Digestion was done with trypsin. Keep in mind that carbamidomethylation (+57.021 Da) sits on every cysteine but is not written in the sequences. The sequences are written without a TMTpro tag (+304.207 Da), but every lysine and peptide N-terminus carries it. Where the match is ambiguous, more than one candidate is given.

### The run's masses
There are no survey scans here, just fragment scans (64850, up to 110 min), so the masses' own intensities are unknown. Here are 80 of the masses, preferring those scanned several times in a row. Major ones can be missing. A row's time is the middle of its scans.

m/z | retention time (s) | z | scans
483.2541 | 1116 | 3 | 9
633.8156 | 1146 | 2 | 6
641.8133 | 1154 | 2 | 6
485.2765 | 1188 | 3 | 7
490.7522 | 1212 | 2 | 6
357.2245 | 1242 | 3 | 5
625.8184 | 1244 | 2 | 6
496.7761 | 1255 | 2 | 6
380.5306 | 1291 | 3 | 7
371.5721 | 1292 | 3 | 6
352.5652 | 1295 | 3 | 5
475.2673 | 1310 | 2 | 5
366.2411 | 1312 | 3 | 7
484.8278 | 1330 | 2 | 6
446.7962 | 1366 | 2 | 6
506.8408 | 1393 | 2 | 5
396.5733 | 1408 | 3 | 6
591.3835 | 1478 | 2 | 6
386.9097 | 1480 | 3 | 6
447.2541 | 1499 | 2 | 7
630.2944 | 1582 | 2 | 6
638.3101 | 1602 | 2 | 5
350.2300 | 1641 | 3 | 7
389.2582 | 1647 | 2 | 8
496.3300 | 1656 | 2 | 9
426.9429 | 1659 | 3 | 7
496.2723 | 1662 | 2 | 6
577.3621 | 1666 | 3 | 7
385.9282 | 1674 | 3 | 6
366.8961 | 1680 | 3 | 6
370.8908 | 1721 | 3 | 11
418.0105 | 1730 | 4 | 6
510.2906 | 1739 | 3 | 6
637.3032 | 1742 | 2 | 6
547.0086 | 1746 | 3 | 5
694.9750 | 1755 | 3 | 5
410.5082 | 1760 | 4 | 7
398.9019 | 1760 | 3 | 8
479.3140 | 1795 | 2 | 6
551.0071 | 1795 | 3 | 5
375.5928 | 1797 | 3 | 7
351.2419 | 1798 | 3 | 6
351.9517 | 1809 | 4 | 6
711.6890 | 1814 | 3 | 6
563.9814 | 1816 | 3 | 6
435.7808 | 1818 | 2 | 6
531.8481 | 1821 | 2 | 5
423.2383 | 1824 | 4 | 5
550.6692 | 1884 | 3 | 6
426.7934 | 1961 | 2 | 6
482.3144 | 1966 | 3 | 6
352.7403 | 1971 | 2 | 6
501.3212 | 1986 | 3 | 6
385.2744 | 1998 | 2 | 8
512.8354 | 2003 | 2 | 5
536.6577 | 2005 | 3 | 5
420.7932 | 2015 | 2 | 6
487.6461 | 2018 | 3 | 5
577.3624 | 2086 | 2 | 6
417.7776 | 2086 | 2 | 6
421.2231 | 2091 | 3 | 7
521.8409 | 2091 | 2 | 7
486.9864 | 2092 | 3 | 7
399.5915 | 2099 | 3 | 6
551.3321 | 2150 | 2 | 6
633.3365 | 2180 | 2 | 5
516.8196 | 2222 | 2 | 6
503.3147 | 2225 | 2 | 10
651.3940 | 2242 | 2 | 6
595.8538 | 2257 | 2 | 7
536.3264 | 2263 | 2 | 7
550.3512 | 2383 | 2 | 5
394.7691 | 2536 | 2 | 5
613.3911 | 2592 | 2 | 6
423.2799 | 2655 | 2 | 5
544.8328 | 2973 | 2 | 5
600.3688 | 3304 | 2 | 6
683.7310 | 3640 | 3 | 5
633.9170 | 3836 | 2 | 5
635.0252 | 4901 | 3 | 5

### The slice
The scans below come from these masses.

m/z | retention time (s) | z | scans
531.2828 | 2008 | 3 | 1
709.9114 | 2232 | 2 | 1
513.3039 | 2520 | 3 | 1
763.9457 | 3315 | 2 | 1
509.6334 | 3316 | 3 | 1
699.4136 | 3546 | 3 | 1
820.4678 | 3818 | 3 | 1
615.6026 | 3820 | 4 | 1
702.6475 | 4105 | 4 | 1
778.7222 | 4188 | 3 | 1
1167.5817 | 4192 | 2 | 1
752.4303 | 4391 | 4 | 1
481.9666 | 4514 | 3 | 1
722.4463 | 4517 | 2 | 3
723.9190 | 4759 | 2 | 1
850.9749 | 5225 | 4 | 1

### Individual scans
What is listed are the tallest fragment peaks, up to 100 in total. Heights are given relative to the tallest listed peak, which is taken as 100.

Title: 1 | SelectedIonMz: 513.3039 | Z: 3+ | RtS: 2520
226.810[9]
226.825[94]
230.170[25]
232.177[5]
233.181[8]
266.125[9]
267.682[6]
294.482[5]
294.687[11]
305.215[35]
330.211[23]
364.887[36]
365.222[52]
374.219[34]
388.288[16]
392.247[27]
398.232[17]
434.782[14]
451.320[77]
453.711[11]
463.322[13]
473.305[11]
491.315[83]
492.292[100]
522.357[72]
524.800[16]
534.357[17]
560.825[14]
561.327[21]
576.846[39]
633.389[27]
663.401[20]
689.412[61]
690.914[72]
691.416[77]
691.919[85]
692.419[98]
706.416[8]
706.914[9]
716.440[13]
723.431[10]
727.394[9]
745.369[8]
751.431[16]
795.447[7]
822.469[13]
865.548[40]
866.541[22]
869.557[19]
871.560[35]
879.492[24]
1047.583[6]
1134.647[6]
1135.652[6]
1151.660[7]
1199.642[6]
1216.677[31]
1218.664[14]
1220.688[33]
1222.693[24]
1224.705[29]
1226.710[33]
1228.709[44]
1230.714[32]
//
Best hit: SVPYAGHAK
Reliability: 0.99
Fragment matches: 491.315: b2, 451.320: y1, 522.357: y2, 305.215: whole tag, 392.247: b1, 879.492: b6, 330.211: y3(2+), 751.431: b4, 716.440: y4, 822.469: b5, 463.322: a2, 473.305: b2-H2O, 723.431: a4, 266.125: internal-AGH, 1047.583: y7

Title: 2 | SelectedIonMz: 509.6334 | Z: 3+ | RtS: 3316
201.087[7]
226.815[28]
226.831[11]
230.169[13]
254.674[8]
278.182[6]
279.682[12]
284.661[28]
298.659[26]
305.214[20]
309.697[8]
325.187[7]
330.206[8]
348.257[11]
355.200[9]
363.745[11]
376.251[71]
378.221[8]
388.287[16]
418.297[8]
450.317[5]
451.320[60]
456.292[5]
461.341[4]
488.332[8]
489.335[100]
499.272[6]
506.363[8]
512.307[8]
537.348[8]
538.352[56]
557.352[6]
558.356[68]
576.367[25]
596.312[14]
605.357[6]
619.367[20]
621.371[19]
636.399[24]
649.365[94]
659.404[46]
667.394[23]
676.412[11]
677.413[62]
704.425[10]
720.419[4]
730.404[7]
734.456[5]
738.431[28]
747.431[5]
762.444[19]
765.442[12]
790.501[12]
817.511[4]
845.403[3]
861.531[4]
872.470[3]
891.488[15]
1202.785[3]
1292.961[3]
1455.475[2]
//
Best hit: AICIEQGK
Reliability: 0.99
Fragment matches: 489.335: b2, 649.365: b3, 376.251: b1, 451.320: y1, 636.399: y3, 305.214: whole tag, 619.367: y3-NH3, 762.444: b4, 621.371: a3, 891.488: b5, 765.442: y4, 348.257: a1, 254.674: y2(2+), 747.431: y4-H2O, 734.456: a4, 461.341: a2
Likely also present: AISTIAESK (3+, m/z 509.98): 538.352: y2, 576.367: b3, 667.394: y3, 677.413: b4, 738.431: y4, 790.501: b5, 861.531: b6

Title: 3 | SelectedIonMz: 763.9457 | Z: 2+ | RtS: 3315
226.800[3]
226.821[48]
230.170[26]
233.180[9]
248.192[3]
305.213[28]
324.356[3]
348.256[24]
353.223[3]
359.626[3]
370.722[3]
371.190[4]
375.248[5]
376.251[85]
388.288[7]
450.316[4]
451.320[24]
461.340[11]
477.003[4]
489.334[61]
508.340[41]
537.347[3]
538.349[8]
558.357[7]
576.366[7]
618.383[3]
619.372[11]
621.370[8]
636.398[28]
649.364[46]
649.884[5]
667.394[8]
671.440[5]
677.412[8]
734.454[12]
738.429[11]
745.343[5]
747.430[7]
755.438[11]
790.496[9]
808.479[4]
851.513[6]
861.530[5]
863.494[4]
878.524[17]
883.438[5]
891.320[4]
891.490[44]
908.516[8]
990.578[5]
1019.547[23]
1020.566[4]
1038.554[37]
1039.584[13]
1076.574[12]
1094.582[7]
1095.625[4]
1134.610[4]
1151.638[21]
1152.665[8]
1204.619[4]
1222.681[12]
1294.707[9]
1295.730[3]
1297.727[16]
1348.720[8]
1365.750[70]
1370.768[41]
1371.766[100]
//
Same neutral mass as scan 2, at another charge and at about the same time. Shared peaks include scan 2's b1, b2, b3, b5, y1 and y3.
Best hit: AICIEQGK
Reliability: 0.99
Fragment matches: 376.251: b1, 489.334: b2, 649.364: b3, 891.490: b5, 508.340: y2, 1038.554: y6, 305.213: whole tag, 636.398: y3, 451.320: y1, 348.256: a1, 1019.547: b6, 1151.638: y7, 878.524: y5, 1076.574: b7, 619.372: y3-NH3, 461.340: a2, 755.438: prec-NH3(2+), 621.370: a3, 747.430: y4-H2O, 863.494: a5, 1134.610: y7-NH3, 371.190: internal-IEQ
Likely also present: AISTIAESK (2+, m/z 764.47): 538.349: y2, 576.366: b3, 667.394: y3, 677.412: b4, 738.429: y4, 790.496: b5, 851.513: y5, 861.530: b6, 990.578: b7

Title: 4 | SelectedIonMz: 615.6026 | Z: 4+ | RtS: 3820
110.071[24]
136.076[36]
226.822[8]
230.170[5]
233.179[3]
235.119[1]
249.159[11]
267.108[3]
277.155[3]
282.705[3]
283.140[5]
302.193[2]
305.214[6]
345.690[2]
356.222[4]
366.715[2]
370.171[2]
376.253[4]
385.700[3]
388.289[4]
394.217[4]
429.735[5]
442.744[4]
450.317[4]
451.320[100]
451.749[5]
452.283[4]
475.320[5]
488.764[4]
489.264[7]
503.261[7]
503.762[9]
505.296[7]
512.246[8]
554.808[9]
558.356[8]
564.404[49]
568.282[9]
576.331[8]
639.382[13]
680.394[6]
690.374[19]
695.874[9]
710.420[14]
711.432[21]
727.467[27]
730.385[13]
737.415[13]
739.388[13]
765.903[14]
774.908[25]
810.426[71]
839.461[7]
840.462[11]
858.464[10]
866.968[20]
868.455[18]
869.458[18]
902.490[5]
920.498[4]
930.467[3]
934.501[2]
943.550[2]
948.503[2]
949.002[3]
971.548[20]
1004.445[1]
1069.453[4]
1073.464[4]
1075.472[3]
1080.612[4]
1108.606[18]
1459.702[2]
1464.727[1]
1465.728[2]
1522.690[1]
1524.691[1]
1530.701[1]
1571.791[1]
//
Best hit: AEANPALHPGQSAAIYLK
Reliability: 0.99
Fragment matches: 451.320: y1, 810.426: b14(2+), 564.404: y2, 136.076: immonium Y, 727.467: y3, 774.908: b13(2+), 110.071: immonium H, 971.548: b7, 866.968: b15(2+), 690.374: b4, 1108.606: b8, 765.903: b13-H2O(2+), 739.388: b12(2+), 730.385: b12-H2O(2+), 249.159: internal-IY-CO, 858.464: b6, 695.874: b11(2+), 554.808: b8(2+), 576.331: b3, 512.246: internal-PGQSAA, 505.296: b2, 305.214: whole tag, 283.140: internal-ANP, 1080.612: a8, 376.253: b1, 282.705: y2(2+), 277.155: internal-IY, 949.002: b16(2+) iso1, 370.171: internal-PGQS, 943.550: a7, 948.503: b16(2+), 235.119: internal-HP

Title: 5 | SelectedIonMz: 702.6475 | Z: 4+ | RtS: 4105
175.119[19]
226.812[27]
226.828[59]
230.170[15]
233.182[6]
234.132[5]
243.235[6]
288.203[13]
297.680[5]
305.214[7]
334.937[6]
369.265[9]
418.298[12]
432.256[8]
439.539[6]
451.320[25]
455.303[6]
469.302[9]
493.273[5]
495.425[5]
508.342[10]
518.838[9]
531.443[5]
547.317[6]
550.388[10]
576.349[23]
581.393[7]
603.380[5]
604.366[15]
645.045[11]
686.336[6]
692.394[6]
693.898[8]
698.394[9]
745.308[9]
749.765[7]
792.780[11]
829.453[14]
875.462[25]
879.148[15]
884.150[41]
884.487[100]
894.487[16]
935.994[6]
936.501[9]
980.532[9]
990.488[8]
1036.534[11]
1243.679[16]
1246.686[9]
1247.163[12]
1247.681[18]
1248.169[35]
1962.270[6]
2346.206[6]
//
Best hit: KAEVDSFKDSLNEVASR
Reliability: 0.99
Fragment matches: 875.462: y8, 576.349: b5(2+), 175.119: y1, 792.780: b13(3+), 645.045: b9(3+), 936.501: y14(2+) iso1, 469.302: b3(2+), 518.838: b4(2+), 698.394: prec-NH3(4+), 369.265: b1(2+), 432.256: y4, 990.488: y9, 749.765: b12(3+), 305.214: whole tag, 935.994: y14(2+)

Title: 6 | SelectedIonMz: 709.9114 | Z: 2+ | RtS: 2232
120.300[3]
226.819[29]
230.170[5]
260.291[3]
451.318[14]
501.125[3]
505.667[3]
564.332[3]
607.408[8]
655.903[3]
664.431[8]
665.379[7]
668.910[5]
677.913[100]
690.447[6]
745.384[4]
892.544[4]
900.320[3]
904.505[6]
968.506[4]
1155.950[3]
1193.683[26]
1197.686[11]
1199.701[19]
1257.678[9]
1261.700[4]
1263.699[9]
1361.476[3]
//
Best hit: GTTTM[Oxidation]GVK
Reliability: 0.90
Fragment matches: 677.913: prec-CH4SO(2+), 451.318: y1, 607.408: y3, 665.379: b4, 904.505: b7-CH4SO, 690.447: y4-CH4SO, 892.544: y6-CH4SO, 968.506: b7, 564.332: b3

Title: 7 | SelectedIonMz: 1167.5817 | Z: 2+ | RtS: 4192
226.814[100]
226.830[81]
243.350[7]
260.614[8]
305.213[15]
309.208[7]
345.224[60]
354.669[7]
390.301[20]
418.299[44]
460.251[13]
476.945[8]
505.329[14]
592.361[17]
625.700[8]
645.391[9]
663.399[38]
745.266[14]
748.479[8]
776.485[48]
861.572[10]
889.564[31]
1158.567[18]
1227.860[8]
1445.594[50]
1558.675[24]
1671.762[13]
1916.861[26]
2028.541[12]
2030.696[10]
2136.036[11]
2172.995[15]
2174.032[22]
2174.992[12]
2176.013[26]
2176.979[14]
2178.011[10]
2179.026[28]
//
Best hit: ISSALIGSCTNSSYEDIGR
Reliability: 0.90
Fragment matches: 345.224: y3, 1445.594: y13, 776.485: b5, 418.299: b1, 663.399: b4, 889.564: b6, 1916.861: y18, 1558.675: y14, 390.301: a1, 1158.567: prec-H2O(2+), 592.361: b3, 305.213: whole tag, 505.329: b2, 460.251: y4, 1671.762: y15, 861.572: a6, 645.391: b4-H2O

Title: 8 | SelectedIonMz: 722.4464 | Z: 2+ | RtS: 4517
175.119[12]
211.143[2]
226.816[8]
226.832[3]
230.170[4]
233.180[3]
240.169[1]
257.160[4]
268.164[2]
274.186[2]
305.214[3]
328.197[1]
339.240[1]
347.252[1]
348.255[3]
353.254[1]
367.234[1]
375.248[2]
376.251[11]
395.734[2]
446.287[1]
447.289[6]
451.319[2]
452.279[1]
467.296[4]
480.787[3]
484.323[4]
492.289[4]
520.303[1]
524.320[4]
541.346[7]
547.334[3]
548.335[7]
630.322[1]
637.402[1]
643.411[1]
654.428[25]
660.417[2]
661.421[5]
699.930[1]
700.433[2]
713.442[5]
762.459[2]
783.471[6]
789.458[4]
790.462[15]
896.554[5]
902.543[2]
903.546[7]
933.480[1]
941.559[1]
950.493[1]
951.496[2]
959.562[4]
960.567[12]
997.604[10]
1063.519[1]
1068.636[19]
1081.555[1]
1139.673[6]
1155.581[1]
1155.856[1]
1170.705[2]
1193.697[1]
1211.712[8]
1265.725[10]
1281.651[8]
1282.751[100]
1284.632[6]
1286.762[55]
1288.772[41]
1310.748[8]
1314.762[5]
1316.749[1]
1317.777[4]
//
Best hit: AATIELGPLVR
Reliability: 0.99
Fragment matches: 654.428: y6, 1068.636: y10, 790.462: b5, 960.567: b7, 175.119: y1, 376.251: b1, 997.604: y9, 541.346: y5, 903.546: b6, 548.335: b3, 447.289: b2, 783.471: y7, 661.421: b4, 713.442: prec-H2O(2+), 896.554: y8, 467.296: y4-NH3, 524.320: y5-NH3, 257.160: y2-NH3, 484.323: y4, 305.214: whole tag, 348.255: a1, 268.164: internal-LGP, 1170.705: b9, 274.186: y2, 367.234: internal-GPLV, 643.411: b4-H2O, 637.402: y6-NH3

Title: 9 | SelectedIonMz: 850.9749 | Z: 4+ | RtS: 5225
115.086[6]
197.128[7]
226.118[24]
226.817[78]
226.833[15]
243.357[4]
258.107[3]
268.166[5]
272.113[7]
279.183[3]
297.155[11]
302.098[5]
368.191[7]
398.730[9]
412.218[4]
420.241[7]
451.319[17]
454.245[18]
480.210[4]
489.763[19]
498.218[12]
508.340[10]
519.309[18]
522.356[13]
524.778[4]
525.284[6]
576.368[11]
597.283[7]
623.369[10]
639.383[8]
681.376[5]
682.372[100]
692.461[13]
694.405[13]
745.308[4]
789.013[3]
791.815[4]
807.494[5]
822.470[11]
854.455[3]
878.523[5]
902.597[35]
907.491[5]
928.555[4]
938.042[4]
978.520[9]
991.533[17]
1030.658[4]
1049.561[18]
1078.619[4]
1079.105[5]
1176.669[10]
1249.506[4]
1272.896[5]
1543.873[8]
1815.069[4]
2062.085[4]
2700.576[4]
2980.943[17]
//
Best hit: DVYPQAAPVADDVLVTFQHQPIGLAK
Reliability: 0.99
Fragment matches: 682.372: b3, 902.597: y6, 1049.561: b7, 519.309: b2, 451.319: y1, 692.461: y4, 522.356: y2, 498.218: internal-PVADD, 297.155: internal-PQA, 1176.669: y19(2+), 978.520: b6, 420.241: b1, 597.283: internal-PVADDV, 368.191: internal-PQAA, 878.523: y13(2+), 907.491: b5, 268.166: internal-APV, 302.098: internal-ADD, 1030.658: y7

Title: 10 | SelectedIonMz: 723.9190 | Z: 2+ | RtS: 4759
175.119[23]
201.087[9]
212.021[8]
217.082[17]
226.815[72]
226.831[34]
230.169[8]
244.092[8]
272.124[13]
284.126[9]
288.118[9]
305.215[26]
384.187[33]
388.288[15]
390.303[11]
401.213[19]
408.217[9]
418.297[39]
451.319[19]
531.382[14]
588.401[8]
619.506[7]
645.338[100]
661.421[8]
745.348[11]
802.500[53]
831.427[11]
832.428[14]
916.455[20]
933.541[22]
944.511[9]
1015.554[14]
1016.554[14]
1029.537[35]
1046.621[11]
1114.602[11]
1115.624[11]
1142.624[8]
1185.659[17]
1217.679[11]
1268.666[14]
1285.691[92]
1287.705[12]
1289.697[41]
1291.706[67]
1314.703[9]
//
Best hit: IIGVDMLPER
Reliability: 0.99
Fragment matches: 645.338: y5, 802.500: b5, 418.297: b1, 1029.537: y9, 384.187: y3-NH3, 305.215: whole tag, 175.119: y1, 933.541: b6, 916.455: y8, 401.213: y3, 531.382: b2, 272.124: internal-GVD, 1046.621: b7, 390.303: a1, 588.401: b3

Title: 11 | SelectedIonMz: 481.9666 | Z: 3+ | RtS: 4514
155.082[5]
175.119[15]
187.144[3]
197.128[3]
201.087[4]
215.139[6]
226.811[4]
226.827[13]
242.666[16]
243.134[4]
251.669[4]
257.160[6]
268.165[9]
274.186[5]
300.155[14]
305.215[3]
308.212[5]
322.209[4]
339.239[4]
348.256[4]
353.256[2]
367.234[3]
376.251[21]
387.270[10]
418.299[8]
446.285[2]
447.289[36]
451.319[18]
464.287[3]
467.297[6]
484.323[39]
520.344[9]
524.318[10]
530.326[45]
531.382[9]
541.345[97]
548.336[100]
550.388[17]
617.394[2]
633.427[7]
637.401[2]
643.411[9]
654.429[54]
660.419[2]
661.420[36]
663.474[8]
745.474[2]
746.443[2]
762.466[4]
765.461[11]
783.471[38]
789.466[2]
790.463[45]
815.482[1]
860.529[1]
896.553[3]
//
The same neutral mass as scan 8, at another charge and at about the same time. Recurring here: scan 8's b5, y1, y2, y4, y5, y6, y7 and y8.
Best hit: AATIELGPLVR
Reliability: 0.99
Fragment matches: 548.336: b3, 541.345: y5, 654.429: y6, 530.326: b3-H2O, 790.463: b5, 484.323: y4, 783.471: y7, 447.289: b2, 661.420: b4, 376.251: b1, 242.666: y4(2+), 175.119: y1, 300.155: internal-ELG, 765.461: y7-H2O, 387.270: y3, 524.318: y5-NH3, 643.411: b4-H2O, 268.165: internal-LGP, 520.344: a3, 633.427: a4, 467.297: y4-NH3, 215.139: internal-TI, 257.160: y2-NH3, 274.186: y2, 155.082: internal-GP, 762.466: a5, 243.134: internal-IE, 348.256: a1, 896.553: y8, 197.128: internal-TI-H2O, 187.144: internal-TI-CO, 305.215: whole tag, 367.234: internal-GPLV, 637.401: y6-NH3

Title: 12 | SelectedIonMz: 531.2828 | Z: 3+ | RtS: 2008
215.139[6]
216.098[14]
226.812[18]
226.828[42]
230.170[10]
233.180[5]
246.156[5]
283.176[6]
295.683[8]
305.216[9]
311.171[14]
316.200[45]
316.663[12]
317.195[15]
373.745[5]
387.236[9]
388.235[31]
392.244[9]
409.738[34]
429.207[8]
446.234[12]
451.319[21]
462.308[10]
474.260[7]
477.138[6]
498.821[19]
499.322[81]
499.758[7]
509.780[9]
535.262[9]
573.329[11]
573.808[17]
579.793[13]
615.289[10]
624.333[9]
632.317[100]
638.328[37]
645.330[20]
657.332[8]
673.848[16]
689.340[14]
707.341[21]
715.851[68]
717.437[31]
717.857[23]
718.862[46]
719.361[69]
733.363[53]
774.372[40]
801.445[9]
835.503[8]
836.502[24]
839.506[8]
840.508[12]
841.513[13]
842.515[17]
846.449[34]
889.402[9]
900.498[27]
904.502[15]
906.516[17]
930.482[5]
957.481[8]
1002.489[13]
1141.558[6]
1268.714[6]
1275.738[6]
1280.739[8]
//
Best hit: ERLDEAQEAAR
Reliability: 0.99
Fragment matches: 774.372: y7, 638.328: b8(2+), 409.738: b4(2+), 645.330: y6, 573.808: b7(2+), 673.848: b9(2+), 317.195: y3, 579.793: y10(2+), 1002.489: y9, 446.234: y4, 573.329: b2-NH3, 801.445: b4-NH3, 889.402: y8, 509.780: b6(2+), 305.216: whole tag, 429.207: y4-NH3, 295.683: b2(2+), 474.260: b5(2+), 1141.558: y10-NH3, 930.482: b5-NH3, 246.156: y2

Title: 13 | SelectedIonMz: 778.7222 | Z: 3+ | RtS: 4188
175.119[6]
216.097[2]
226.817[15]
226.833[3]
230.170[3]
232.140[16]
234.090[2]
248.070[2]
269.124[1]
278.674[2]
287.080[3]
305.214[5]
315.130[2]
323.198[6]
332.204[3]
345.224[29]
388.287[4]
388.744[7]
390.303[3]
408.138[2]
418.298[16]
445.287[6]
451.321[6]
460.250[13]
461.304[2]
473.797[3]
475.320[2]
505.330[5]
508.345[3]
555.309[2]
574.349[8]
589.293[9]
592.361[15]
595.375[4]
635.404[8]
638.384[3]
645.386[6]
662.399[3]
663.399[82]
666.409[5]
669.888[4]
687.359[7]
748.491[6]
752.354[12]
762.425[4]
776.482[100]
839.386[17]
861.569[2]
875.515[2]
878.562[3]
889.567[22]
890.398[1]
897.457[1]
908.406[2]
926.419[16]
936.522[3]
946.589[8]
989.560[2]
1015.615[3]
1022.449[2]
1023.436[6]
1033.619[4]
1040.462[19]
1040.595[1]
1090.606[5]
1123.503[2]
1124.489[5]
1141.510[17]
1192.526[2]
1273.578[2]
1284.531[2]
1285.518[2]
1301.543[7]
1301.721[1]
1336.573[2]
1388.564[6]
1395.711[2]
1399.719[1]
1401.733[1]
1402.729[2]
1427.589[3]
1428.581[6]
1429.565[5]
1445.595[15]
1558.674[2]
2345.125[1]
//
The same neutral mass as scan 7, in a different charge state and at about the same time. Shared peaks include that scan's b3, b4, b5, b6, y3, y4, y13 and y14.
Best hit: ISSALIGSCTNSSYEDIGR
Reliability: 0.99
Fragment matches: 776.482: b5, 663.399: b4, 345.224: y3, 889.567: b6, 1040.462: y9, 839.386: y7, 1141.510: y10, 418.298: b1, 926.419: y8, 232.140: y2, 1445.595: y13, 592.361: b3, 460.250: y4, 752.354: y6, 589.293: y5, 635.404: a4, 574.349: b3-H2O, 946.589: b7, 1301.543: y11, 645.386: b4-H2O, 748.491: a5, 1388.564: y12, 175.119: y1, 1023.436: y9-NH3, 305.214: whole tag, 1124.489: y10-NH3, 505.330: b2, 1033.619: b8, 390.303: a1, 1015.615: b8-H2O, 1427.589: y13-H2O, 1558.674: y14, 1123.503: y10-H2O, 1022.449: y9-H2O, 248.070: internal-SC, 216.097: internal-TN, 408.138: internal-YED, 861.569: a6, 908.406: y8-H2O

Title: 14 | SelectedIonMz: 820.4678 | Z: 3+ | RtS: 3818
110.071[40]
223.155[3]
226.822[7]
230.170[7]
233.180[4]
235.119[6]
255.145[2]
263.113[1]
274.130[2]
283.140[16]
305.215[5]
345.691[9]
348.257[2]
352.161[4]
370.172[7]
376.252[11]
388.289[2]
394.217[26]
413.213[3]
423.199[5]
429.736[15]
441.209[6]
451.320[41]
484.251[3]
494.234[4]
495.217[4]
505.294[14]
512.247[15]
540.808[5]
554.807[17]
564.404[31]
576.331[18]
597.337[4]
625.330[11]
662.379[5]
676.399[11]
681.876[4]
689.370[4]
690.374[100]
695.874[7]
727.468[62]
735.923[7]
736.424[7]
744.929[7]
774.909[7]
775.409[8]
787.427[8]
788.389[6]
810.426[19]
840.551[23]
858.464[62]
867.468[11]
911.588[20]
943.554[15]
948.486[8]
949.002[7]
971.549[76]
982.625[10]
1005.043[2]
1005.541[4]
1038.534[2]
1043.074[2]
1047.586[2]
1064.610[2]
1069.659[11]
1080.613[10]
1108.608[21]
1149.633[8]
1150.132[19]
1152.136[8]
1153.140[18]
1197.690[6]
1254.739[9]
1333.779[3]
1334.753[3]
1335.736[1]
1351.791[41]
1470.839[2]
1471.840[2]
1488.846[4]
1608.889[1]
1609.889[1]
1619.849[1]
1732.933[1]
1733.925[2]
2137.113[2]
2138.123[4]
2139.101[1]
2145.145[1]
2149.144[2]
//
The same neutral mass as scan 4, in a different charge state and at about the same time. Recurring here: scan 4's b8, b8(2+), b11(2+), b13(2+), b14(2+), y1, y2 and y3.
Best hit: AEANPALHPGQSAAIYLK
Reliability: 0.99
Fragment matches: 690.374: b4, 971.549: b7, 858.464: b6, 727.468: y3, 1351.791: y10, 451.320: y1, 110.071: immonium H, 564.404: y2, 840.551: y4, 1108.608: b8, 911.588: y5, 810.426: b14(2+), 576.331: b3, 554.807: b8(2+), 283.140: internal-ANP, 512.247: internal-PGQSAA, 943.554: a7, 505.294: b2, 1069.659: y7, 376.252: b1, 676.399: y10(2+), 1080.613: a8, 982.625: y6, 1254.739: y9, 775.409: b13(2+) iso1, 787.427: b5, 774.909: b13(2+), 736.424: y11-H2O(2+) iso1, 744.929: y11(2+), 735.923: y11-H2O(2+), 695.874: b11(2+), 370.172: internal-PGQS, 235.119: internal-HP, 441.209: internal-PGQSA, 662.379: a4, 305.215: whole tag, 1005.541: b17(2+) iso1, 1488.846: y11, 1334.753: y10-NH3, 1333.779: y10-H2O, 348.257: a1, 1471.840: y11-H2O iso1, 1005.043: b17(2+), 1470.839: y11-H2O, 1733.925: b15 iso1, 1732.933: b15, 1619.849: b14

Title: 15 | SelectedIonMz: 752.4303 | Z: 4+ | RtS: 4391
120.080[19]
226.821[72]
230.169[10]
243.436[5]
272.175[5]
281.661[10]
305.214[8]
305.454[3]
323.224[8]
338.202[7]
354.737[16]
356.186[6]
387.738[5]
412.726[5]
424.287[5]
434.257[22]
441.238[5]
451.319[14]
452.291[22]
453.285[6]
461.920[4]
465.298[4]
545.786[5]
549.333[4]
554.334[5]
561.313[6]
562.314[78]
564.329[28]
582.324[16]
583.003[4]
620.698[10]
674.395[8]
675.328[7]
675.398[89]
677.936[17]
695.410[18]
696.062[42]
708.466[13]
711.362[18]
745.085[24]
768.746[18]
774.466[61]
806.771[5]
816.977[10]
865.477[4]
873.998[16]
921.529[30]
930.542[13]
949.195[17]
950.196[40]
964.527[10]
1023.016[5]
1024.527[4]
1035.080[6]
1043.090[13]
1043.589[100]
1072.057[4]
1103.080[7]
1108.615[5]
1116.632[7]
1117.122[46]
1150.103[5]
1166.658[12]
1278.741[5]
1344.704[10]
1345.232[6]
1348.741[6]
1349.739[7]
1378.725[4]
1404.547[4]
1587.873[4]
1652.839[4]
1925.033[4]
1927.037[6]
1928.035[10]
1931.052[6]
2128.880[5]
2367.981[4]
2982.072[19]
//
Best hit: EQIVFPEINYDKVDKTR
Reliability: 0.99
Fragment matches: 1043.589: y12(2+), 675.398: b3, 562.314: b2, 774.466: b4, 1117.122: y13(2+), 696.062: y12(3+), 921.529: b5, 745.085: y13(3+), 452.291: y6(3+), 434.257: b1, 120.080: immonium F, 677.936: y6(2+), 873.998: y9(2+), 354.737: y3(2+), 930.542: y10(2+), 708.466: y3, 1166.658: y14(2+), 816.977: y8(2+), 620.698: y10(3+), 305.214: whole tag, 1035.080: y12-NH3(2+), 1108.615: y13-NH3(2+), 583.003: y9(3+), 1652.839: b11

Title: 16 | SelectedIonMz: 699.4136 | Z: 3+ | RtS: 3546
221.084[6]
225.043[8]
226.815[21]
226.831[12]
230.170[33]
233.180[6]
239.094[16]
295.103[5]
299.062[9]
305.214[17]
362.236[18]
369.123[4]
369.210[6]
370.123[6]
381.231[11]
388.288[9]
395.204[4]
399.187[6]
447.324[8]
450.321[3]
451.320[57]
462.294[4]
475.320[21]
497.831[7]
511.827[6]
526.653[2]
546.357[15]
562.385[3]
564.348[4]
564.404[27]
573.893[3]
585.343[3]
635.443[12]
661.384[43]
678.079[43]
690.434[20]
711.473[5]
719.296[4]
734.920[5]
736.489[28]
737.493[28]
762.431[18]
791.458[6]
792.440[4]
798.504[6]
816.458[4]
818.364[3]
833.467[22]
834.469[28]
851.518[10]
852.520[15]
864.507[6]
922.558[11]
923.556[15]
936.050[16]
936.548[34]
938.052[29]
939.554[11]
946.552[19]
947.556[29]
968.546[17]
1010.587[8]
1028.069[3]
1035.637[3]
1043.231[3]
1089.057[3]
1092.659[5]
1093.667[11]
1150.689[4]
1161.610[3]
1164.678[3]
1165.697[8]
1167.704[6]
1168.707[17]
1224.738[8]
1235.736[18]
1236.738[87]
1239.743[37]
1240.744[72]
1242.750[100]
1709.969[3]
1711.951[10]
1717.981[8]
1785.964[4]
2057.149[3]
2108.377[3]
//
Best hit: GKEVM[Oxidation]ESFIK
Reliability: 0.90
Fragment matches: 451.320: y1, 678.079: prec-CH4SO(3+), 564.404: y2, 362.236: b1, 305.214: whole tag, 1717.981: y9-NH3, 1010.587: y6-CH4SO, 511.827: b4(2+), 798.504: y4, 711.473: y3, 462.294: b3(2+), 585.343: b5(2+)
Likely also present: GLADTALK (2+, m/z 698.94): 475.320: b2, 546.357: b3, 635.443: y3, 661.384: b4, 736.489: y4, 762.431: b5, 833.467: b6, 851.518: y5, 922.558: y6, 946.552: b7, 1035.637: y7

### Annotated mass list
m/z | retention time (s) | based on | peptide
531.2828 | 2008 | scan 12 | ERLDEAQEAAR
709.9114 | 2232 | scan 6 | GTTTM[Oxidation]GVK
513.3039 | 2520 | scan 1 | SVPYAGHAK
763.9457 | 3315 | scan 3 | AICIEQGK
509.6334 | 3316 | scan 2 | AICIEQGK
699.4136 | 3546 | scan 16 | GKEVM[Oxidation]ESFIK
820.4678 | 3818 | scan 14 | AEANPALHPGQSAAIYLK
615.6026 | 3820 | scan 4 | AEANPALHPGQSAAIYLK
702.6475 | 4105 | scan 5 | KAEVDSFKDSLNEVASR
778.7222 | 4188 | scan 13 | ISSALIGSCTNSSYEDIGR
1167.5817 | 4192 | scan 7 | ISSALIGSCTNSSYEDIGR
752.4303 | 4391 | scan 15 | EQIVFPEINYDKVDKTR
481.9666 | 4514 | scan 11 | AATIELGPLVR
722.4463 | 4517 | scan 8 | AATIELGPLVR
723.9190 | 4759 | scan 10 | IIGVDMLPER
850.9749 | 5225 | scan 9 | DVYPQAAPVADDVLVTFQHQPIGLAK